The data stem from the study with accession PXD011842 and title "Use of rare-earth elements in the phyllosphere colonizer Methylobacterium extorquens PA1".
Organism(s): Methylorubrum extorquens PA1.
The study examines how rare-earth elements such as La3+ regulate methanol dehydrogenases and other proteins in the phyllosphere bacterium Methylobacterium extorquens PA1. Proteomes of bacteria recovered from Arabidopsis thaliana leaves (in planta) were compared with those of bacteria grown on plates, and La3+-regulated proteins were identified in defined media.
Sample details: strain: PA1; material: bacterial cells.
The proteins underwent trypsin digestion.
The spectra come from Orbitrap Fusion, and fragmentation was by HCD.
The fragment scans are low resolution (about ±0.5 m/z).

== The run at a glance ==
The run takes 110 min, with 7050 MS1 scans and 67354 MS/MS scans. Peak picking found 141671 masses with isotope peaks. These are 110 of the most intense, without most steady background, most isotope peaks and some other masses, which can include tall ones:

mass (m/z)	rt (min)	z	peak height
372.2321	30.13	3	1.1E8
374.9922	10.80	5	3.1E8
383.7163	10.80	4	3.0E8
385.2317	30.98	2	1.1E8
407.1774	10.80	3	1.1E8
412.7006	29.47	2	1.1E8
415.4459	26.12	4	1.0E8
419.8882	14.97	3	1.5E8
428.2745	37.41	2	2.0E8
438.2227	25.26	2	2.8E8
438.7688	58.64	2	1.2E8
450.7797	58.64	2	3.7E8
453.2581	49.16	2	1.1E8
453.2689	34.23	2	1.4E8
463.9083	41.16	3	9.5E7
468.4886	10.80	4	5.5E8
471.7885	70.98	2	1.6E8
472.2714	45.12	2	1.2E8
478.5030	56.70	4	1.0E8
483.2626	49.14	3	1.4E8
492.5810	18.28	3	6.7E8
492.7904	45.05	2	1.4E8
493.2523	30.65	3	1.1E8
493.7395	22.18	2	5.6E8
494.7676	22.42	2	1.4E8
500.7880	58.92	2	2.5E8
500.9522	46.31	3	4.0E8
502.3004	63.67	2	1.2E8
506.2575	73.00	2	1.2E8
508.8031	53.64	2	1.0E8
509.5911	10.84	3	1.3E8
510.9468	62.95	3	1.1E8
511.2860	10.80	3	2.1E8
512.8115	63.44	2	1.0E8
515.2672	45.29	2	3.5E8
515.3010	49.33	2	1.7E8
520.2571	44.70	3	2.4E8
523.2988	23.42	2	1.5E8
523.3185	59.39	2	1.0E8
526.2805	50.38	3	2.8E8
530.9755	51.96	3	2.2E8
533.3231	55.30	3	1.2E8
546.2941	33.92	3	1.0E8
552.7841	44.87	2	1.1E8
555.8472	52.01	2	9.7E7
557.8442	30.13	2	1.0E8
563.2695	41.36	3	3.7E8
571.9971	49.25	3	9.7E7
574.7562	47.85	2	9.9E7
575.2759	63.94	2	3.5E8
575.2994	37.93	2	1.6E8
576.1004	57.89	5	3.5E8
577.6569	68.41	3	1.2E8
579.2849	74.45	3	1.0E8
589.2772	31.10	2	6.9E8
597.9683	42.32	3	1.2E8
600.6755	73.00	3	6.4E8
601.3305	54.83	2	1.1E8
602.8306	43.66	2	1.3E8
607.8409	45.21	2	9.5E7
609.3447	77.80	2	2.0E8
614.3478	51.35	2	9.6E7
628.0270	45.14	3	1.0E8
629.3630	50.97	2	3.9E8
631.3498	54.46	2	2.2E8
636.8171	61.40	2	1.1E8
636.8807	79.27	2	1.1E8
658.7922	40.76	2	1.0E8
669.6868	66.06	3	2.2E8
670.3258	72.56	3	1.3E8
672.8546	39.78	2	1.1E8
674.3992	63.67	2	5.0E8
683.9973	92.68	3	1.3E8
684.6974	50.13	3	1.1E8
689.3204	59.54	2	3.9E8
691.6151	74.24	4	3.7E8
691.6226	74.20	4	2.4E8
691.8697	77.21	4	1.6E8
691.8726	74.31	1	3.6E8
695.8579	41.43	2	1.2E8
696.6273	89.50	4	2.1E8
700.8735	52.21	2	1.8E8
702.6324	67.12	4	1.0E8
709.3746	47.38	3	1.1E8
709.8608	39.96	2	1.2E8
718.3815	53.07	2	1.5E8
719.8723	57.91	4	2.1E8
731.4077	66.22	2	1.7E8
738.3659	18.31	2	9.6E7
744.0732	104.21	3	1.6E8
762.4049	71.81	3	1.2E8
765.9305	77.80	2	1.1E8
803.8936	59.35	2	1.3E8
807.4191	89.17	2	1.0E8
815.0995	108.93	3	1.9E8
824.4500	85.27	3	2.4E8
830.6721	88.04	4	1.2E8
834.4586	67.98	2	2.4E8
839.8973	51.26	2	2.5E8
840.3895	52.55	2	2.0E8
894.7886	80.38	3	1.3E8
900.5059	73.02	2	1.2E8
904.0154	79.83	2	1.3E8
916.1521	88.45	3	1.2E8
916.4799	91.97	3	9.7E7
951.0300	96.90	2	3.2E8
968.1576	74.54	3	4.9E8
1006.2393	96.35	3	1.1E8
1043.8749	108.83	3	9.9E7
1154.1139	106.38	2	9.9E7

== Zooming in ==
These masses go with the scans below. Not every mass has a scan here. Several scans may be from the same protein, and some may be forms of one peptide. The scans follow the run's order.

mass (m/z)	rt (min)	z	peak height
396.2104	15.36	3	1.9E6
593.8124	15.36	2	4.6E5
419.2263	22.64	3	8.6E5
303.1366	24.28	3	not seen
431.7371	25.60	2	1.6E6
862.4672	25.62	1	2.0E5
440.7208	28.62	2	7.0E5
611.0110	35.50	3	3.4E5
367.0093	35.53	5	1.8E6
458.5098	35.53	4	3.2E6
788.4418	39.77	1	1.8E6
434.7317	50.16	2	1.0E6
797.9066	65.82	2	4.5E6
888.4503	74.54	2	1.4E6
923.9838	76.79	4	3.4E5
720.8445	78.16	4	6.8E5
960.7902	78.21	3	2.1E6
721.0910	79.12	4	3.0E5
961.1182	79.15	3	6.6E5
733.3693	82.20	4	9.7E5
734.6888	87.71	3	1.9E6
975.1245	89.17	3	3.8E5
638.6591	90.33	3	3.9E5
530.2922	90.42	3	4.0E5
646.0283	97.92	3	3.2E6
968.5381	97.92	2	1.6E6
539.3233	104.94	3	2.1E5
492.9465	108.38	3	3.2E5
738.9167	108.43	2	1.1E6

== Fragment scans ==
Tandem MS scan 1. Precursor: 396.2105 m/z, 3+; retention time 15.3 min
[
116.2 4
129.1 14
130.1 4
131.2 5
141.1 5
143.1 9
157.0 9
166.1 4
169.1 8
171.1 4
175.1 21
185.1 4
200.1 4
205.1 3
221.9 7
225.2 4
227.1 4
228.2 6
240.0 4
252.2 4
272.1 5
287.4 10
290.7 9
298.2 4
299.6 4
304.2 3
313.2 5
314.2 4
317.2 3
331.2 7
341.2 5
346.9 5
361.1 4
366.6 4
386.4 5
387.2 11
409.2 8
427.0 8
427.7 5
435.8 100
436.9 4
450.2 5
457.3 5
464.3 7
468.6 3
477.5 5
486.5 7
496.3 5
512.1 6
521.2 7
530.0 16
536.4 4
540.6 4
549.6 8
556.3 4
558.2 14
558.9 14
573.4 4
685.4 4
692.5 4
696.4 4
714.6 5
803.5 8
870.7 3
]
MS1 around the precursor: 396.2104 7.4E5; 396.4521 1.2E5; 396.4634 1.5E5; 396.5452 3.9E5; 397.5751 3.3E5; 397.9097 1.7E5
Annotated peaks: 175.1 [y1]; 331.2 [y2]; 573.4 [y4]; 287.4 [y4++]; 387.2 [y6++]; 435.8 [y7++]; 530.0 [y9++]; 558.2 [y10++]; 129.1 [b2]; 317.2 [b4]; 157.0 [y1-H2O]; 549.6 [y10-H2O++ or y10-NH3++]
Interpretation: AGSTPAELERR, 99%

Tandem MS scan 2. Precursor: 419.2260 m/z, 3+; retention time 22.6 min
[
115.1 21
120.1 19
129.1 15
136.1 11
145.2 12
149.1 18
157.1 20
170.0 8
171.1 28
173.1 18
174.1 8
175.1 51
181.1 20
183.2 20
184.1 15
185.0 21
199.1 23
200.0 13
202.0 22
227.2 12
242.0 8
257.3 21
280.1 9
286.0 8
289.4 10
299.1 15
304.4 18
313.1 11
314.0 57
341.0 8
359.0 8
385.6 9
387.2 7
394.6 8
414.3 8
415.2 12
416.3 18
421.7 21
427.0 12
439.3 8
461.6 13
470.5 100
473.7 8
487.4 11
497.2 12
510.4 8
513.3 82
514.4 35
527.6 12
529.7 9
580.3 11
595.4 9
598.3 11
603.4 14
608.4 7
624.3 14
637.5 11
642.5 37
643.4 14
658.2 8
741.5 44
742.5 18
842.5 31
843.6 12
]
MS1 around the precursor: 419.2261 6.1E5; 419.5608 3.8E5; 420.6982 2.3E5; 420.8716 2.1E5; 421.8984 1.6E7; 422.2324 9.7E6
Annotated peaks: 175.1 [y1]; 416.3 [y3]; 513.3 [y4]; 257.3 [y4++]; 642.5 [y5]; 741.5 [y6]; 842.5 [y7]; 470.5 [y8++]; 314.0 [y8+++]; 115.1 [b2]; 202.0 [b3]; 414.3 [b5]; 157.1 [y1-H2O]; 497.2 [b6-H2O]; 514.4 [y4 M+1]; 643.4 [y5 M+1]; 742.5 [y6 M+1]; 843.6 [y7 M+1]
Interpretation: GGSDPTVEPLKR, 99%

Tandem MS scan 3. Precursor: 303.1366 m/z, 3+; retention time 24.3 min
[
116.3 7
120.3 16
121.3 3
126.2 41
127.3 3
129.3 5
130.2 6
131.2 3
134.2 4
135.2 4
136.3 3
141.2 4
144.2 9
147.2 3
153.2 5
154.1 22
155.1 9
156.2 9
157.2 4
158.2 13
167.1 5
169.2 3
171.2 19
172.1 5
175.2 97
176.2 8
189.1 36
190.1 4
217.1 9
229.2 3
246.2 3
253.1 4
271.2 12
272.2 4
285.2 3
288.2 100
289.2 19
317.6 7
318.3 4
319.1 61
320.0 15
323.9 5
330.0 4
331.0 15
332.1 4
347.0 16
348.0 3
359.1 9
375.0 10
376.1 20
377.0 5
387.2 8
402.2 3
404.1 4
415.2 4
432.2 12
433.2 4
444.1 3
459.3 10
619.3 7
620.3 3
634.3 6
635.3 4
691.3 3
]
Annotated peaks: no assignments
Interpretation: unknown

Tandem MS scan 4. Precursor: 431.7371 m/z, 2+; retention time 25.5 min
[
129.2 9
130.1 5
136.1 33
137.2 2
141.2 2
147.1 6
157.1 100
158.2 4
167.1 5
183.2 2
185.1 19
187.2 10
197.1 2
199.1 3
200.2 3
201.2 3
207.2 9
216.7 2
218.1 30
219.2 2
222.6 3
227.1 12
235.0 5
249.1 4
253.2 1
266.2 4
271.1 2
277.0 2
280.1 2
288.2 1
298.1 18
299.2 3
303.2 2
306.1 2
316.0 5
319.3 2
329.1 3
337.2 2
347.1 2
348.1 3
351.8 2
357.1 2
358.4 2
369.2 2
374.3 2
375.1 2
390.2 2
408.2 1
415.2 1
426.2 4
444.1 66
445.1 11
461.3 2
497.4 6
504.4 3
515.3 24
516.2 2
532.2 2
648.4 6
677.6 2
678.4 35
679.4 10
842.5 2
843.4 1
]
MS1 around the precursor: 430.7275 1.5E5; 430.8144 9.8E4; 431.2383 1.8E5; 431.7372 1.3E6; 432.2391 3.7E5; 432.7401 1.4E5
Annotated peaks: 147.1 [y1]; 218.1 [y2]; 347.1 [y3]; 444.1 [y4]; 222.6 [y4++]; 515.3 [y5]; 678.4 [y6]; 185.1 [b2]; 348.1 [b3]; 516.2 [b5]; 129.2 [y1-H2O]; 200.2 [y2-H2O]; 329.1 [y3-H2O]; 426.2 [y4-H2O]; 167.1 [b2-H2O]; 157.1 [a2]; 136.1 [immonium Y]; 445.1 [y4 M+1]; 679.4 [y6 M+1]
Interpretation: ALYAPEAK, 99%

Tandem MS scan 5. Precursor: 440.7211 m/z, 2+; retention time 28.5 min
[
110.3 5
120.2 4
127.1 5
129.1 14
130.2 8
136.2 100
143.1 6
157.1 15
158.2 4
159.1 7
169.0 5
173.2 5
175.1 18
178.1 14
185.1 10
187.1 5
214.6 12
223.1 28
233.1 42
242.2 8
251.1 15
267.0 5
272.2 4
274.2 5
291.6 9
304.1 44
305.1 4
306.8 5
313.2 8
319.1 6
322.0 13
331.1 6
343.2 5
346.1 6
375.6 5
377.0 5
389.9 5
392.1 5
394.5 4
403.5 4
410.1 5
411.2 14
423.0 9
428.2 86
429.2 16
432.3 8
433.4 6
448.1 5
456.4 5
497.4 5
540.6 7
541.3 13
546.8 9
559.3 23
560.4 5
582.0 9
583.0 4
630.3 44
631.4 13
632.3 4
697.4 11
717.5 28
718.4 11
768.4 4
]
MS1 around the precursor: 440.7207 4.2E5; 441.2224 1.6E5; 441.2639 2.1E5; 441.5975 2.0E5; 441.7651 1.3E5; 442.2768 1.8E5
Annotated peaks: 175.1 [y1]; 331.1 [y3]; 428.2 [y4]; 214.6 [y4++]; 559.3 [y5]; 630.3 [y6]; 251.1 [b2]; 322.0 [b3]; 157.1 [y1-H2O]; 313.2 [y3-H2O]; 233.1 [b2-H2O]; 304.1 [b3-H2O]; 223.1 [a2]; 429.2 [y4 M+1]; 560.4 [y5 M+1]; 631.4 [y6 M+1]
Interpretation: YSAMPVGR, 99%

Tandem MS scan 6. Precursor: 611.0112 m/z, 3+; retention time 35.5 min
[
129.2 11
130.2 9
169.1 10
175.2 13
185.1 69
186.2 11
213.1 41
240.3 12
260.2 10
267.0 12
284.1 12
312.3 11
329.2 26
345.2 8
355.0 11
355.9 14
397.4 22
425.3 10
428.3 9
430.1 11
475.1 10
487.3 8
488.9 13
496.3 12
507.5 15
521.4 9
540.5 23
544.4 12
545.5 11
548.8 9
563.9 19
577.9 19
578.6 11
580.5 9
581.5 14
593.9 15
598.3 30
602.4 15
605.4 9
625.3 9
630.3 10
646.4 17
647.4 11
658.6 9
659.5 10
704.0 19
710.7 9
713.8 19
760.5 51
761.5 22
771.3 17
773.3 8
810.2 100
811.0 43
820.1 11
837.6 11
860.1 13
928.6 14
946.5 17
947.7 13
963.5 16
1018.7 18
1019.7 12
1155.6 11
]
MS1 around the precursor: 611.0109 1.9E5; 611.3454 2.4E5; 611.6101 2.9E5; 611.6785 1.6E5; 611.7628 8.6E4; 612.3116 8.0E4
Annotated peaks: 175.2 [y1]; 544.4 [y4]; 946.5 [y8]; 646.4 [y11++]; 704.0 [y12++]; 760.5 [y13++]; 507.5 [y13+++]; 810.2 [y14++]; 213.1 [b2]; 312.3 [b3]; 425.3 [b4]; 521.4 [b10-H2O++]; 820.1 [b15-H2O++]; 185.1 [a2]; 540.5 [b5 or y14+++]; 577.9 [y10++ or b11-H2O++]; 659.5 [y5 or b6-H2O]
Interpretation: LVVLDHHASSIDQLKR, 99%

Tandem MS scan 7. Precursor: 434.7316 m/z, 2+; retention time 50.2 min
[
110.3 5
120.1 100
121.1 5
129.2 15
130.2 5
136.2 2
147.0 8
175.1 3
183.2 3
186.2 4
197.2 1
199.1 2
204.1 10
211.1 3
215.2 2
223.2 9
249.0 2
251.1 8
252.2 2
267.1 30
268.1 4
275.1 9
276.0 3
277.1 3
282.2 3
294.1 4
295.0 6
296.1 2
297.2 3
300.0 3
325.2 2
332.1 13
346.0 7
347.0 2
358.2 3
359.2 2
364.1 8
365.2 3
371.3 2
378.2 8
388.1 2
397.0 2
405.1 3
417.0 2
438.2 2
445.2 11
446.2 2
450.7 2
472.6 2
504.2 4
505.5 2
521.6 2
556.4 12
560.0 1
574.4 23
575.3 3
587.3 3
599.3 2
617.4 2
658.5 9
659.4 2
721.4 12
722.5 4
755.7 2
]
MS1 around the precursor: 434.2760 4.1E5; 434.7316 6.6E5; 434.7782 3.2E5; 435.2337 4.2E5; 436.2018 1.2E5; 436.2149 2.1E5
Annotated peaks: 147.0 [y1]; 204.1 [y2]; 275.1 [y3]; 332.1 [y4]; 445.2 [y5]; 223.2 [y5++]; 574.4 [y6]; 721.4 [y7]; 295.0 [b2]; 186.2 [y2-H2O]; 556.4 [y6-H2O]; 277.1 [b2-H2O]; 267.1 [a2]; 446.2 [y5 M+1]; 575.3 [y6 M+1]
Interpretation: FFELGAGK, 99%

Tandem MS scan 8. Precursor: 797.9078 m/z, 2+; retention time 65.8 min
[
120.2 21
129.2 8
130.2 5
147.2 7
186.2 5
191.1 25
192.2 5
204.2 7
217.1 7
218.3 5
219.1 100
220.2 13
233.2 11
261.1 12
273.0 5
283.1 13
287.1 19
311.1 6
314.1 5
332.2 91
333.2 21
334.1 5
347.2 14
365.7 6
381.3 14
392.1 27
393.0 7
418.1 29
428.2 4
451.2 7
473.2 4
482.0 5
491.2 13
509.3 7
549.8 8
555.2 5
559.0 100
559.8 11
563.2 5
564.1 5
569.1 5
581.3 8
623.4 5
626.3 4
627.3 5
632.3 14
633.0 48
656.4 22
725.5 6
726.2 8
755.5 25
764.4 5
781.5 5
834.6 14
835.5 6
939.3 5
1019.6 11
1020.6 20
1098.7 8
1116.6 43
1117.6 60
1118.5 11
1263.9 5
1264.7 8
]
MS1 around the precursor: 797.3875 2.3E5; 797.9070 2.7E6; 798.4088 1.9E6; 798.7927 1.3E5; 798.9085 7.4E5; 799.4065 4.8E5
Annotated peaks: 147.2 [y1]; 204.2 [y2]; 392.1 [y4]; 491.2 [y5]; 1019.6 [y11]; 1116.6 [y12]; 559.0 [y12++]; 632.3 [y13++]; 219.1 [b2]; 332.2 [b3]; 186.2 [y2-H2O]; 473.2 [y5-H2O]; 549.8 [y12-H2O++]; 314.1 [b3-H2O]; 191.1 [a2]; 451.2 [a4]; 120.2 [immonium F]; 393.0 [y4 M+1]
Interpretation: AFIFPGQGSQAVGMGK, 99%

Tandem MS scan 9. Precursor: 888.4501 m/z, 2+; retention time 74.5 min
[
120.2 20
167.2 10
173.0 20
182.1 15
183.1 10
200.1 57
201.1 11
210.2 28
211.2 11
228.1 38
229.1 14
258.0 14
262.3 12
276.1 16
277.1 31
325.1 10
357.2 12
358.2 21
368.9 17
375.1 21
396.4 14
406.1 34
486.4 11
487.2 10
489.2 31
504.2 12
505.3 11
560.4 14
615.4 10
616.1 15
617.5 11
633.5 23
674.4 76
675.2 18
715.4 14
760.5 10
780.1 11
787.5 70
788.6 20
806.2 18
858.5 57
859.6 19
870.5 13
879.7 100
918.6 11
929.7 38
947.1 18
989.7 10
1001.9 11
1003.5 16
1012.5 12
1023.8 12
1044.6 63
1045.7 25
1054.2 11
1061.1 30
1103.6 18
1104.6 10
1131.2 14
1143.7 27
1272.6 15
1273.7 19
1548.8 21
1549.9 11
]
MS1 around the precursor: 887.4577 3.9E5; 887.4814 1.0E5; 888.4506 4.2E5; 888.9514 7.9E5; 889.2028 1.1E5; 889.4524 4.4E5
Annotated peaks: 262.3 [y2]; 489.2 [y4]; 617.5 [y5]; 674.4 [y6]; 787.5 [y7]; 858.5 [y8]; 929.7 [y9]; 1044.6 [y10]; 1143.7 [y11]; 1272.6 [y12]; 1548.8 [y14]; 228.1 [b2]; 504.2 [b4]; 633.5 [b5]; 918.6 [b8]; 989.7 [b9]; 210.2 [b2-H2O]; 358.2 [b3-NH3]; 486.4 [b4-H2O]; 615.4 [b5-H2O]; 715.4 [b6-NH3]; 200.1 [a2]; 357.2 [b3-H2O or y3-H2O]; 375.1 [b3 or y3]; 879.7 [parent-H2O++]; 120.2 [immonium F]; 788.6 [y7 M+1]; 859.6 [y8 M+1]; 1045.7 [y10 M+1]; 1549.9 [y14 M+1]
Interpretation: QVFEEVDAALGQNLSR, 99%

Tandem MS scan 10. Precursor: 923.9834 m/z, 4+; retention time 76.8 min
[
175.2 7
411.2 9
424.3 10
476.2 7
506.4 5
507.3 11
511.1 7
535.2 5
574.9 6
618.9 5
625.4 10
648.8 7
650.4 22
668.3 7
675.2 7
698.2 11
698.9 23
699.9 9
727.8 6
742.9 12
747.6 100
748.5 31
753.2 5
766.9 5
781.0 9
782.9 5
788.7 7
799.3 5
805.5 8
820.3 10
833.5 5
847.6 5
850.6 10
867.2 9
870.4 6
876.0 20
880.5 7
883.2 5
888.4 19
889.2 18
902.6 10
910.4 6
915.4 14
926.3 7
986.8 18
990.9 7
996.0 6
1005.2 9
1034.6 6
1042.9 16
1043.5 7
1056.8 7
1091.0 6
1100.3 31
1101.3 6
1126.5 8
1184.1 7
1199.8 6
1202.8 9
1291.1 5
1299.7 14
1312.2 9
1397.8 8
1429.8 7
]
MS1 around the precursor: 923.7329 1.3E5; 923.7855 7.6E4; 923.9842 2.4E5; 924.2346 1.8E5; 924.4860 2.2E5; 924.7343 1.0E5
Annotated peaks: 1202.8 [y12]; 1299.7 [y13]; 650.4 [y13++]; 698.9 [y14++]; 747.6 [y15++]; 910.4 [y18++]; 888.4 [b17++]; 986.8 [b19++]; 1100.3 [b21++]; 1091.0 [b21-H2O++]; 625.4 [b12++ or b18+++]
Interpretation: LPQGSAHSREDAVAQVEPVLNPPPPDLSGSPFAALK at M+1, 90%

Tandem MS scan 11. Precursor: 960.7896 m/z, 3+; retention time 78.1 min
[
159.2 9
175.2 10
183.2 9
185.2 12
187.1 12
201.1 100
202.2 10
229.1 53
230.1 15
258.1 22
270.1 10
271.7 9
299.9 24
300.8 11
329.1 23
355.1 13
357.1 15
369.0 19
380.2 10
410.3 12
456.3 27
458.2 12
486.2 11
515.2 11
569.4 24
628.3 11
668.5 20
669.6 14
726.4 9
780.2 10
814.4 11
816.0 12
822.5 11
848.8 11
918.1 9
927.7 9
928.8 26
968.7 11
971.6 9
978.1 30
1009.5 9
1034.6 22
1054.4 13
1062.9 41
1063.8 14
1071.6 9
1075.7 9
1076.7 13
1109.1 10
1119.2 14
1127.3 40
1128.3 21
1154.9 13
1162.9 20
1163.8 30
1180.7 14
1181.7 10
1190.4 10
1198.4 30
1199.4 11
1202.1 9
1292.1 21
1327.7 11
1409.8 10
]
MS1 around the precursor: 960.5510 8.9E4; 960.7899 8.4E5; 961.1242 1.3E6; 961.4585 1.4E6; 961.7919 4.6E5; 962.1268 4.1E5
Annotated peaks: 175.2 [y1]; 369.0 [y3]; 185.2 [y3++]; 456.3 [y4]; 569.4 [y5]; 668.5 [y6]; 1009.5 [y10]; 1180.7 [y12]; 1409.8 [y14]; 1062.9 [y21++]; 1127.3 [y22++]; 1162.9 [y23++]; 1198.4 [y24++]; 229.1 [b2]; 357.1 [b4]; 486.2 [b5]; 628.3 [b7]; 814.4 [b9]; 201.1 [a2]; 1181.7 [y12 M+1]
Interpretation: DIAGEAAEGLVC[+57.0215]DVANDNGGGQVVLSGHR, 99%

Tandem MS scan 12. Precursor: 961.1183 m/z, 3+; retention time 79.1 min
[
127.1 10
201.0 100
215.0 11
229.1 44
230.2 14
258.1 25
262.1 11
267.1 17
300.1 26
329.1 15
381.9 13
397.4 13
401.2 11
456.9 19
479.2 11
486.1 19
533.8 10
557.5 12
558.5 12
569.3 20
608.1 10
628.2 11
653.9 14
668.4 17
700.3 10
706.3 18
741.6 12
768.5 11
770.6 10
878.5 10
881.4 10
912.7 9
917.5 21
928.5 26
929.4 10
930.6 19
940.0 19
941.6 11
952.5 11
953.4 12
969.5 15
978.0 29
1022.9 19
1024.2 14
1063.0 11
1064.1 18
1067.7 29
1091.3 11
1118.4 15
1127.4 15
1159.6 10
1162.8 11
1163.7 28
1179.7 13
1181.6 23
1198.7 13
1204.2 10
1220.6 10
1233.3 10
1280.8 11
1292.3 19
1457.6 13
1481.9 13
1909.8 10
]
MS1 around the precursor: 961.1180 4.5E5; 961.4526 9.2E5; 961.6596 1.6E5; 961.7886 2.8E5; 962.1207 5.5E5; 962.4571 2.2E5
Relative to scan 11, the neutral mass is about 0.99 Da heavier. The peaks in common include scan 11's b2, b5, b7, y5, y6, y21++, y22++ and y24++.
Annotated peaks: 569.3 [y5]; 668.4 [y6]; 952.5 [y9]; 533.8 [y11++]; 1181.6 [y12]; 706.3 [y14++]; 741.6 [y15++]; 928.5 [y18++]; 978.0 [y19++]; 1063.0 [y21++]; 1127.4 [y22++]; 1198.7 [y24++]; 229.1 [b2]; 300.1 [b3]; 486.1 [b5]; 628.2 [b7]; 878.5 [y8-NH3]; 201.0 [a2]
Interpretation: DIAGEAAEGLVC[+57.0215]DVANDN[+0.9840]GGGQVVLSGHR, 90%

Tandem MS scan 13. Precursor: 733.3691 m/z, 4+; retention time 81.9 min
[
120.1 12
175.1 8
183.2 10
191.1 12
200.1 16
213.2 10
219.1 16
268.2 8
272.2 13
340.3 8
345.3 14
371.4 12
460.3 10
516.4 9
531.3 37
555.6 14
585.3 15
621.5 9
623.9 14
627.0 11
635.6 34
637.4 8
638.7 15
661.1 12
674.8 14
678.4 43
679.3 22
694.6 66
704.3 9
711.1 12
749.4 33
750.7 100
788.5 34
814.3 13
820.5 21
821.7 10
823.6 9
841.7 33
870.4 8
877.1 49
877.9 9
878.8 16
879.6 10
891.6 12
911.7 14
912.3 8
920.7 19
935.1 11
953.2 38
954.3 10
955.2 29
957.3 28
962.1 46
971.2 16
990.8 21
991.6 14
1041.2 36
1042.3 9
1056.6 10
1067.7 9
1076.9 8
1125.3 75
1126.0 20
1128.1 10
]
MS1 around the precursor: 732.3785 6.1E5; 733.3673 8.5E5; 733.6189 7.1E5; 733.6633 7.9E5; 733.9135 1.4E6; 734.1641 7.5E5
Annotated peaks: 175.1 [y1]; 345.3 [y3]; 460.3 [y4]; 531.3 [y5]; 678.4 [y6]; 749.4 [y7]; 820.5 [y8]; 891.6 [y9]; 841.7 [b15++]; 877.1 [b16++]; 920.7 [b17++]; 971.2 [b18++]; 911.7 [b17-H2O++]; 962.1 [b18-H2O++]; 120.1 [immonium F]; 679.3 [y6 M+1]
Interpretation: MIVTQITHHDLDGYGASTVAAAFADVAR, 99%

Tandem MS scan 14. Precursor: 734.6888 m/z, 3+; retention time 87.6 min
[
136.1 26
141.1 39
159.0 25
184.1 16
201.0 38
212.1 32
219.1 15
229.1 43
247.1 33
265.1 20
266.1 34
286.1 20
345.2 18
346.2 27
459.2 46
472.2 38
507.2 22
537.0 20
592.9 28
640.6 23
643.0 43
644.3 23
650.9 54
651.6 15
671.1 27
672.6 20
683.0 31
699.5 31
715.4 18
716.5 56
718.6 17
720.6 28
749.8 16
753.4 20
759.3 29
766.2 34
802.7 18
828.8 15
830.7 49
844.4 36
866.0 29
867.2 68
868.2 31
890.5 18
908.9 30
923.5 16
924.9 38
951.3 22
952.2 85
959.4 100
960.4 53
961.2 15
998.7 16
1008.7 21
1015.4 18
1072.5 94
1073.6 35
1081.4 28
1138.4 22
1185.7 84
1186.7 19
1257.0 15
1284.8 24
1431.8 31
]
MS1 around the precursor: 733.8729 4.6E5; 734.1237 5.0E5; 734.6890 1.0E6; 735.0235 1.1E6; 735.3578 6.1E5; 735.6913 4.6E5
Annotated peaks: 507.2 [y4]; 644.3 [y5]; 715.4 [y6]; 844.4 [y7]; 959.4 [y8]; 1072.5 [y9]; 537.0 [y9++]; 1185.7 [y10]; 1284.8 [y11]; 643.0 [y11++]; 1431.8 [y12]; 716.5 [y12++]; 766.2 [y13++]; 830.7 [y14++]; 866.0 [y15++]; 923.5 [y16++]; 952.2 [y17++]; 1008.7 [y18++]; 472.2 [b5]; 753.4 [b8-H2O]; 671.1 [b13-H2O++]; 159.0 [a2]; 890.5 [a9]; 960.4 [y8 M+1]; 1073.6 [y9 M+1]; 1186.7 [y10 M+1]
Interpretation: ADLGDAEVFVLIDEAHC[+57.0215]ATR, 99%

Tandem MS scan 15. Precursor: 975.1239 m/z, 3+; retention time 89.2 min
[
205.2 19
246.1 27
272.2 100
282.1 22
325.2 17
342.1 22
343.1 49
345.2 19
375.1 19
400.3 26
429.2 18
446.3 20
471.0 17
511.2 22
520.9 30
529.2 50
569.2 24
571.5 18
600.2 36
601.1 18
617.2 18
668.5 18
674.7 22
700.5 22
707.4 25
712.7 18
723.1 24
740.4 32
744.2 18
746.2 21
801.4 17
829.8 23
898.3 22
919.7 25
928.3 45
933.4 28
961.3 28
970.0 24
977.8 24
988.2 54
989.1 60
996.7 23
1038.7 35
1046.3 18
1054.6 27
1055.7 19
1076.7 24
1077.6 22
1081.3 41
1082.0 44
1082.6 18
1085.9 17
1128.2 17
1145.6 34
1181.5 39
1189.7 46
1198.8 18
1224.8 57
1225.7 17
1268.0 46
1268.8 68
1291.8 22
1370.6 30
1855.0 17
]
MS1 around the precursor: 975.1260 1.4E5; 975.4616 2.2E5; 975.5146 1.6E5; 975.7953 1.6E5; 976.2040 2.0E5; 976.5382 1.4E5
Annotated peaks: 569.2 [y5]; 668.5 [y6]; 1855.0 [y18]; 928.3 [y18++]; 272.2 [b2]; 343.1 [b3]; 400.3 [b4]; 529.2 [b5]; 600.2 [b6]; 429.2 [b9++]; 325.2 [b3-H2O]; 511.2 [b5-H2O]; 977.8 [y19++ or b20-H2O++]; 601.1 [b6 M+1]
Interpretation: [+43.0058]-DIAGEAAEGLVC[+57.0215]DVANDNGGGQVVLSGHR, 35%

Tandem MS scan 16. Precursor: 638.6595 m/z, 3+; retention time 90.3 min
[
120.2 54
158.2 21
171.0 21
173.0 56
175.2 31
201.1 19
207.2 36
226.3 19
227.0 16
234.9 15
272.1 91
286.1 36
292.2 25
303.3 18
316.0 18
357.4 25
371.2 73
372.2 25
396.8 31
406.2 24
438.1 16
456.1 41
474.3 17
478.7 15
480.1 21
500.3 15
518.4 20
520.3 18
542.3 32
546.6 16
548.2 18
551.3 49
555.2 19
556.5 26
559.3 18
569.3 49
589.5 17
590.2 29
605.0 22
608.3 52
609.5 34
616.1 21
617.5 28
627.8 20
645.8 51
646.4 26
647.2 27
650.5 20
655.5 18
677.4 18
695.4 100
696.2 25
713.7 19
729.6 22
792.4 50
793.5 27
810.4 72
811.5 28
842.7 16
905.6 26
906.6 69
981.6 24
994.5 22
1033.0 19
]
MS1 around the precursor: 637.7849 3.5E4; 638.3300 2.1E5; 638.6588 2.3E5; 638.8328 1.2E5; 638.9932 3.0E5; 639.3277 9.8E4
Annotated peaks: 175.2 [y1]; 303.3 [y2]; 551.3 [y4]; 608.3 [y5]; 695.4 [y6]; 810.4 [y7]; 201.1 [b2]; 316.0 [b3]; 474.3 [b5]; 286.1 [y2-NH3]; 655.5 [y12-H2O++]; 569.3 [b6-H2O]; 173.0 [a2]; 559.3 [a6]; 120.2 [immonium F]; 696.2 [y6 M+1]; 811.5 [y7 M+1]
Interpretation: LSDGTLLSFGLDSGTFQR, 99%

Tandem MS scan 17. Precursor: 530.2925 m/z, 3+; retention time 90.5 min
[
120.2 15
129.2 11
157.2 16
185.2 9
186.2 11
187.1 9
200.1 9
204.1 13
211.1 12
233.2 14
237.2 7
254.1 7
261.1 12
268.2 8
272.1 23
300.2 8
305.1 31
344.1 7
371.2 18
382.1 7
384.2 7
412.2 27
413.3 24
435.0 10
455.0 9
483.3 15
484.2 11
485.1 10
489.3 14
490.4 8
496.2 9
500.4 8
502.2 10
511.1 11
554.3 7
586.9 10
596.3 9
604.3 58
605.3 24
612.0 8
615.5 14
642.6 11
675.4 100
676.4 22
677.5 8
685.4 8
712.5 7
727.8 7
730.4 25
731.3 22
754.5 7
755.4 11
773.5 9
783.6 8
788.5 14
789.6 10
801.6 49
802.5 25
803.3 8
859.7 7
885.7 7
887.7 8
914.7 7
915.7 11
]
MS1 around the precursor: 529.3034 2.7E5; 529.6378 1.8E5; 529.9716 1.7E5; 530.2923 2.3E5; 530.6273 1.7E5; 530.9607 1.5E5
Annotated peaks: 204.1 [y2]; 305.1 [y3]; 489.3 [y5]; 604.3 [y6]; 675.4 [y7]; 788.5 [y8]; 859.7 [y9]; 371.2 [b3]; 502.2 [b4]; 615.5 [b5]; 730.4 [b6]; 801.6 [b7]; 914.7 [b8]; 129.2 [y1-H2O]; 712.5 [b6-H2O]; 783.6 [b7-H2O]; 186.2 [b3++ or y2-H2O]; 605.3 [y6 M+1]; 676.4 [y7 M+1]; 802.5 [b7 M+1]
Interpretation: KIEMLDALADALTGK, 99%

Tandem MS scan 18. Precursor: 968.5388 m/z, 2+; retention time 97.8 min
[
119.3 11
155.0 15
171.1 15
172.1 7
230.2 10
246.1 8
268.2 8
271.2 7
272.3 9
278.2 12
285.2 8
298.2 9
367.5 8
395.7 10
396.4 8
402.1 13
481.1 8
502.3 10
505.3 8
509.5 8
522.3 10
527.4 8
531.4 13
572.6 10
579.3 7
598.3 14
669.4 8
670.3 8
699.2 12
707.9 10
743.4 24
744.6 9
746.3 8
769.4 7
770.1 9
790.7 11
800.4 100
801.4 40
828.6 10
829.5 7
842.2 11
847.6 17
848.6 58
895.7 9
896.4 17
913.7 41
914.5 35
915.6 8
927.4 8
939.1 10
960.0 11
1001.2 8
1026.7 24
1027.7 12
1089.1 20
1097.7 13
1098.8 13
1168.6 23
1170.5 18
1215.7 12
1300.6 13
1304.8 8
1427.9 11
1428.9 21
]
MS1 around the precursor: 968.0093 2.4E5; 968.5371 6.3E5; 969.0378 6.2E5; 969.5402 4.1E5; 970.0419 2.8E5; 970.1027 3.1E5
Annotated peaks: 246.1 [y2]; 531.4 [y5]; 743.4 [y7]; 800.4 [y8]; 913.7 [y9]; 1026.7 [y10]; 1097.7 [y11]; 1168.6 [y12]; 1427.9 [y15]; 171.1 [b2]; 396.4 [b5]; 509.5 [b6]; 801.4 [y8 M+1]; 1027.7 [y10 M+1]
Interpretation: AVAPGIGAMAALIGPDLATAR, 99%

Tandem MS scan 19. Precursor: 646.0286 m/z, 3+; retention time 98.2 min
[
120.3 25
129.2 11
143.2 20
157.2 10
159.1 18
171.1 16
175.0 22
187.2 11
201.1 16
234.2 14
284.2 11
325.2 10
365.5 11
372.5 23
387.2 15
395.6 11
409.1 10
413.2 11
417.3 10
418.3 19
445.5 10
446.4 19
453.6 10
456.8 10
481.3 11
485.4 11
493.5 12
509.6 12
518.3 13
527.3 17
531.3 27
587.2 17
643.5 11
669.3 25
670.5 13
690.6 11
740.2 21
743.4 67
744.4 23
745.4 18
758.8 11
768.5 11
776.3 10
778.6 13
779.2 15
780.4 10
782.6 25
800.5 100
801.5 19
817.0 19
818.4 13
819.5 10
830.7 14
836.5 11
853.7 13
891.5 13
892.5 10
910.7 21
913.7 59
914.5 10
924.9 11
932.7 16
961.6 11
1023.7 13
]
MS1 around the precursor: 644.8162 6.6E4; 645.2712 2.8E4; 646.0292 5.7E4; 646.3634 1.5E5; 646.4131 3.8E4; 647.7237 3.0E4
The same neutral mass as scan 18, in a different charge state and at about the same time. The peaks in common include scan 18's b2, y5, y7, y8 and y9.
Annotated peaks: 175.0 [y1]; 418.3 [y4]; 531.3 [y5]; 743.4 [y7]; 800.5 [y8]; 913.7 [y9]; 171.1 [b2]; 768.5 [b9]; 1023.7 [b12]; 157.2 [y1-H2O]; 143.2 [a2]; 481.3 [a6]; 744.4 [y7 M+1]; 801.5 [y8 M+1]; 914.5 [y9 M+1]
Interpretation: AVAPGIGAMAALIGPDLATAR, 99%

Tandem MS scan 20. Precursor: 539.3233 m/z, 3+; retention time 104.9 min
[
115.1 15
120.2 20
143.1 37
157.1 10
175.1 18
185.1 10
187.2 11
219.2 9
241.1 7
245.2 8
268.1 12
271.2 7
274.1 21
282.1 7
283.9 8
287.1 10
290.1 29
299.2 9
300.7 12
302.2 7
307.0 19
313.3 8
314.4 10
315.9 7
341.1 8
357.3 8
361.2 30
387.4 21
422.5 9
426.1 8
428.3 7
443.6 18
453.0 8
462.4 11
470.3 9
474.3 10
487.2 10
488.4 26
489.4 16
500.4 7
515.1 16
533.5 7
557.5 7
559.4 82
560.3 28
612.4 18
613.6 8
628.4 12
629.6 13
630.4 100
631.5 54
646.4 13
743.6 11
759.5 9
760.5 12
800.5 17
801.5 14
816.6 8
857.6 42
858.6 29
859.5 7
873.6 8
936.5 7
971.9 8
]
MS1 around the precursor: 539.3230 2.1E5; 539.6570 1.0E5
Annotated peaks: 175.1 [y1]; 274.1 [y2]; 387.4 [y3]; 488.4 [y4]; 559.4 [y5]; 630.4 [y6]; 315.9 [y6++]; 743.6 [y7]; 800.5 [y8]; 857.6 [y9]; 143.1 [b2]; 290.1 [b3]; 361.2 [b4]; 474.3 [b5]; 646.4 [b7]; 759.5 [b8]; 816.6 [b9]; 873.6 [b10]; 157.1 [y1-H2O]; 470.3 [y4-H2O]; 612.4 [y6-H2O]; 428.3 [b10-H2O++]; 115.1 [a2]; 628.4 [y13++ or b7-H2O]; 533.5 [parent-H2O+++]; 120.2 [immonium F]; 560.3 [y5 M+1]; 631.5 [y6 M+1]; 858.6 [y9 M+1]
Interpretation: AAFALTALGGIAATLVR, 99%

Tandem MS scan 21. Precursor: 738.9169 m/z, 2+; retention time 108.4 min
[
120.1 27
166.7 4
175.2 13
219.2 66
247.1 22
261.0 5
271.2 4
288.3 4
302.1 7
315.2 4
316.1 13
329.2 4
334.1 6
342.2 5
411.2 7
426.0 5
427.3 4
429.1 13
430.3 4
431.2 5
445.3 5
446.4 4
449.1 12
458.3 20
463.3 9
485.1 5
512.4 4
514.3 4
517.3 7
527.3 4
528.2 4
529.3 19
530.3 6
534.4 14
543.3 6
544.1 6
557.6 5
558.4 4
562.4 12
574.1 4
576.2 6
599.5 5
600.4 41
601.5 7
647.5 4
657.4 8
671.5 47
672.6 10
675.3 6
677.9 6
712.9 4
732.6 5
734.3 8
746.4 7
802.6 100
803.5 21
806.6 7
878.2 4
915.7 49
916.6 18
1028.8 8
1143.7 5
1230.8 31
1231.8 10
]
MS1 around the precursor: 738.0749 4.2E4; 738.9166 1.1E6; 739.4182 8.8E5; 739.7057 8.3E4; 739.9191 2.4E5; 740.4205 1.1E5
Annotated peaks: 175.2 [y1]; 288.3 [y2]; 458.3 [y4]; 529.3 [y5]; 600.4 [y6]; 671.5 [y7]; 802.6 [y8]; 915.7 [y9]; 1028.8 [y10]; 1143.7 [y11]; 1230.8 [y12]; 247.1 [b2]; 334.1 [b3]; 449.1 [b4]; 562.4 [b5]; 675.3 [b6]; 806.6 [b7]; 271.2 [y2-NH3]; 512.4 [y5-NH3]; 316.1 [b3-H2O]; 431.2 [b4-H2O]; 657.4 [b6-H2O]; 219.2 [a2]; 534.4 [a5]; 647.5 [a6]; 530.3 [y5 M+1]; 601.5 [y6 M+1]; 672.6 [y7 M+1]; 803.5 [y8 M+1]; 916.6 [y9 M+1]; 1231.8 [y12 M+1]
Interpretation: FVSDLLMAAAGLLR, 99%

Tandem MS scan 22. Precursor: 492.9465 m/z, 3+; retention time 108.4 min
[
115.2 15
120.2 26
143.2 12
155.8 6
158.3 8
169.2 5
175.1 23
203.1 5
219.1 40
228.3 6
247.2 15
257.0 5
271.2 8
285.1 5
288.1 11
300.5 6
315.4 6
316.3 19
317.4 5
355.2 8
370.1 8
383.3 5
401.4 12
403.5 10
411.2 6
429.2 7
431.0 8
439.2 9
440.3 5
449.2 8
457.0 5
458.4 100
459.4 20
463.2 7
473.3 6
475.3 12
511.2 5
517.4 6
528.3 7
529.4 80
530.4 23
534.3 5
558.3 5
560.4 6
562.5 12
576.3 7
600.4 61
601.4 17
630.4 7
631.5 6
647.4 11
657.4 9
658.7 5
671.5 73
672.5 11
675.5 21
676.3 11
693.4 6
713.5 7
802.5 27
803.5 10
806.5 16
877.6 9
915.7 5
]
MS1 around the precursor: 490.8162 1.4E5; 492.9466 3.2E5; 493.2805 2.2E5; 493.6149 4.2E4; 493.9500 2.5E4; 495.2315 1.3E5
The same neutral mass as scan 21, in a different charge state and at about the same time. Recurring here: that scan's b7, y1, y4, y5, y6, y7, y8 and y9.
Annotated peaks: 175.1 [y1]; 401.4 [y3]; 458.4 [y4]; 529.4 [y5]; 600.4 [y6]; 671.5 [y7]; 802.5 [y8]; 915.7 [y9]; 247.2 [b2]; 449.2 [b4]; 562.5 [b5]; 675.5 [b6]; 806.5 [b7]; 877.6 [b8]; 439.2 [b8++]; 271.2 [y2-NH3]; 316.3 [b3-H2O]; 219.1 [a2]; 534.3 [a5]; 647.4 [a6]; 120.2 [immonium F]; 459.4 [y4 M+1]; 530.4 [y5 M+1]; 601.4 [y6 M+1]; 672.5 [y7 M+1]; 676.3 [b6 M+1]; 803.5 [y8 M+1]
Interpretation: FVSDLLMAAAGLLR, 99%

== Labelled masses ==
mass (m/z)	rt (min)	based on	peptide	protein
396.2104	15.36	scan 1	AGSTPAELERR	Dimethylmenaquinone methyltransferase (A0AAX3WBE5)
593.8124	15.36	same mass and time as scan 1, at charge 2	AGSTPAELERR	Dimethylmenaquinone methyltransferase (A0AAX3WBE5)
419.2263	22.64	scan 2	GGSDPTVEPLKR	Squalene synthase HpnC (A0A1S1P7A6)
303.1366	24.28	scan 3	not assigned	-
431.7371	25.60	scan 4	ALYAPEAK	Dimethylmenaquinone methyltransferase (A0AAX3WBE5)
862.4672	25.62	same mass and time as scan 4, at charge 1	ALYAPEAK	Dimethylmenaquinone methyltransferase (A0AAX3WBE5)
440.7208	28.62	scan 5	YSAMPVGR	Squalene synthase HpnC (A0A1S1P7A6)
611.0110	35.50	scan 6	LVVLDHHASSIDQLKR	Dimethylmenaquinone methyltransferase (A0AAX3WBE5)
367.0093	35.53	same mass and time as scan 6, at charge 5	LVVLDHHASSIDQLKR	Dimethylmenaquinone methyltransferase (A0AAX3WBE5)
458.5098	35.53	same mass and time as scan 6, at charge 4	LVVLDHHASSIDQLKR	Dimethylmenaquinone methyltransferase (A0AAX3WBE5)
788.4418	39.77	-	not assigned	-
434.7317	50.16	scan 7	FFELGAGK	fabD
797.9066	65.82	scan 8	AFIFPGQGSQAVGMGK	fabD
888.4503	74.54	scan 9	QVFEEVDAALGQNLSR	fabD
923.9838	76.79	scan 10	LPQGSAHSREDAVAQVEPVLNPPPPDLSGSPFAALK at M+1	Dimethylmenaquinone methyltransferase (A0AAX3WBE5)
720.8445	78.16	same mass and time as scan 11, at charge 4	DIAGEAAEGLVC[+57.0215]DVANDNGGGQVVLSGHR	fabD
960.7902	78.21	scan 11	DIAGEAAEGLVC[+57.0215]DVANDNGGGQVVLSGHR	fabD
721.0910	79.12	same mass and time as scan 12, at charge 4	DIAGEAAEGLVC[+57.0215]DVANDN[+0.9840]GGGQVVLSGHR	fabD
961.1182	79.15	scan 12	DIAGEAAEGLVC[+57.0215]DVANDN[+0.9840]GGGQVVLSGHR	fabD
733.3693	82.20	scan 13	MIVTQITHHDLDGYGASTVAAAFADVAR	Dimethylmenaquinone methyltransferase (A0AAX3WBE5)
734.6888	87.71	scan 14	ADLGDAEVFVLIDEAHC[+57.0215]ATR	Dimethylmenaquinone methyltransferase (A0AAX3WBE5)
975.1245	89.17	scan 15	[+43.0058]-DIAGEAAEGLVC[+57.0215]DVANDNGGGQVVLSGHR (only a guess)	fabD, if the peptide is right
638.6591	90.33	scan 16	LSDGTLLSFGLDSGTFQR	Dimethylmenaquinone methyltransferase (A0AAX3WBE5)
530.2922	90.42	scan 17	KIEMLDALADALTGK	Squalene synthase HpnC (A0A1S1P7A6)
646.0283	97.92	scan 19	AVAPGIGAMAALIGPDLATAR	fabD
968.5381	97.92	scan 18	AVAPGIGAMAALIGPDLATAR	fabD
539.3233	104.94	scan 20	AAFALTALGGIAATLVR	Squalene synthase HpnC (A0A1S1P7A6)
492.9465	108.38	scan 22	FVSDLLMAAAGLLR	Dimethylmenaquinone methyltransferase (A0AAX3WBE5)
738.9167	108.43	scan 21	FVSDLLMAAAGLLR	Dimethylmenaquinone methyltransferase (A0AAX3WBE5)

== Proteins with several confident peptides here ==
- Scans 1, 4, 6, 10, 13, 14, 16, 21 and 22: 8 peptides of Dimethylmenaquinone methyltransferase (KEC54_20700, A0AAX3WBE5, Methylorubrum extorquens). These scans cover residues 1-28, 91-106, 123-142, 149-156, 214-238, 281-298 and 350-385 of its 389 residues.
- Scans 2, 5, 17 and 20: 4 peptides of Squalene synthase HpnC (BK022_16575, A0A1S1P7A6, Methylorubrum extorquens). These scans cover residues 61-87, 127-134 and 266-282 of its 299 residues.
- Scans 7, 8, 9, 11, 12, 18 and 19: 5 peptides of Malonyl CoA-acyl carrier protein transacylase (fabD, A0AAX3WK24, Methylorubrum extorquens). These scans cover residues 4-19, 30-45, 127-176 and 275-282 of its 310 residues. Scan 15 may belong here too.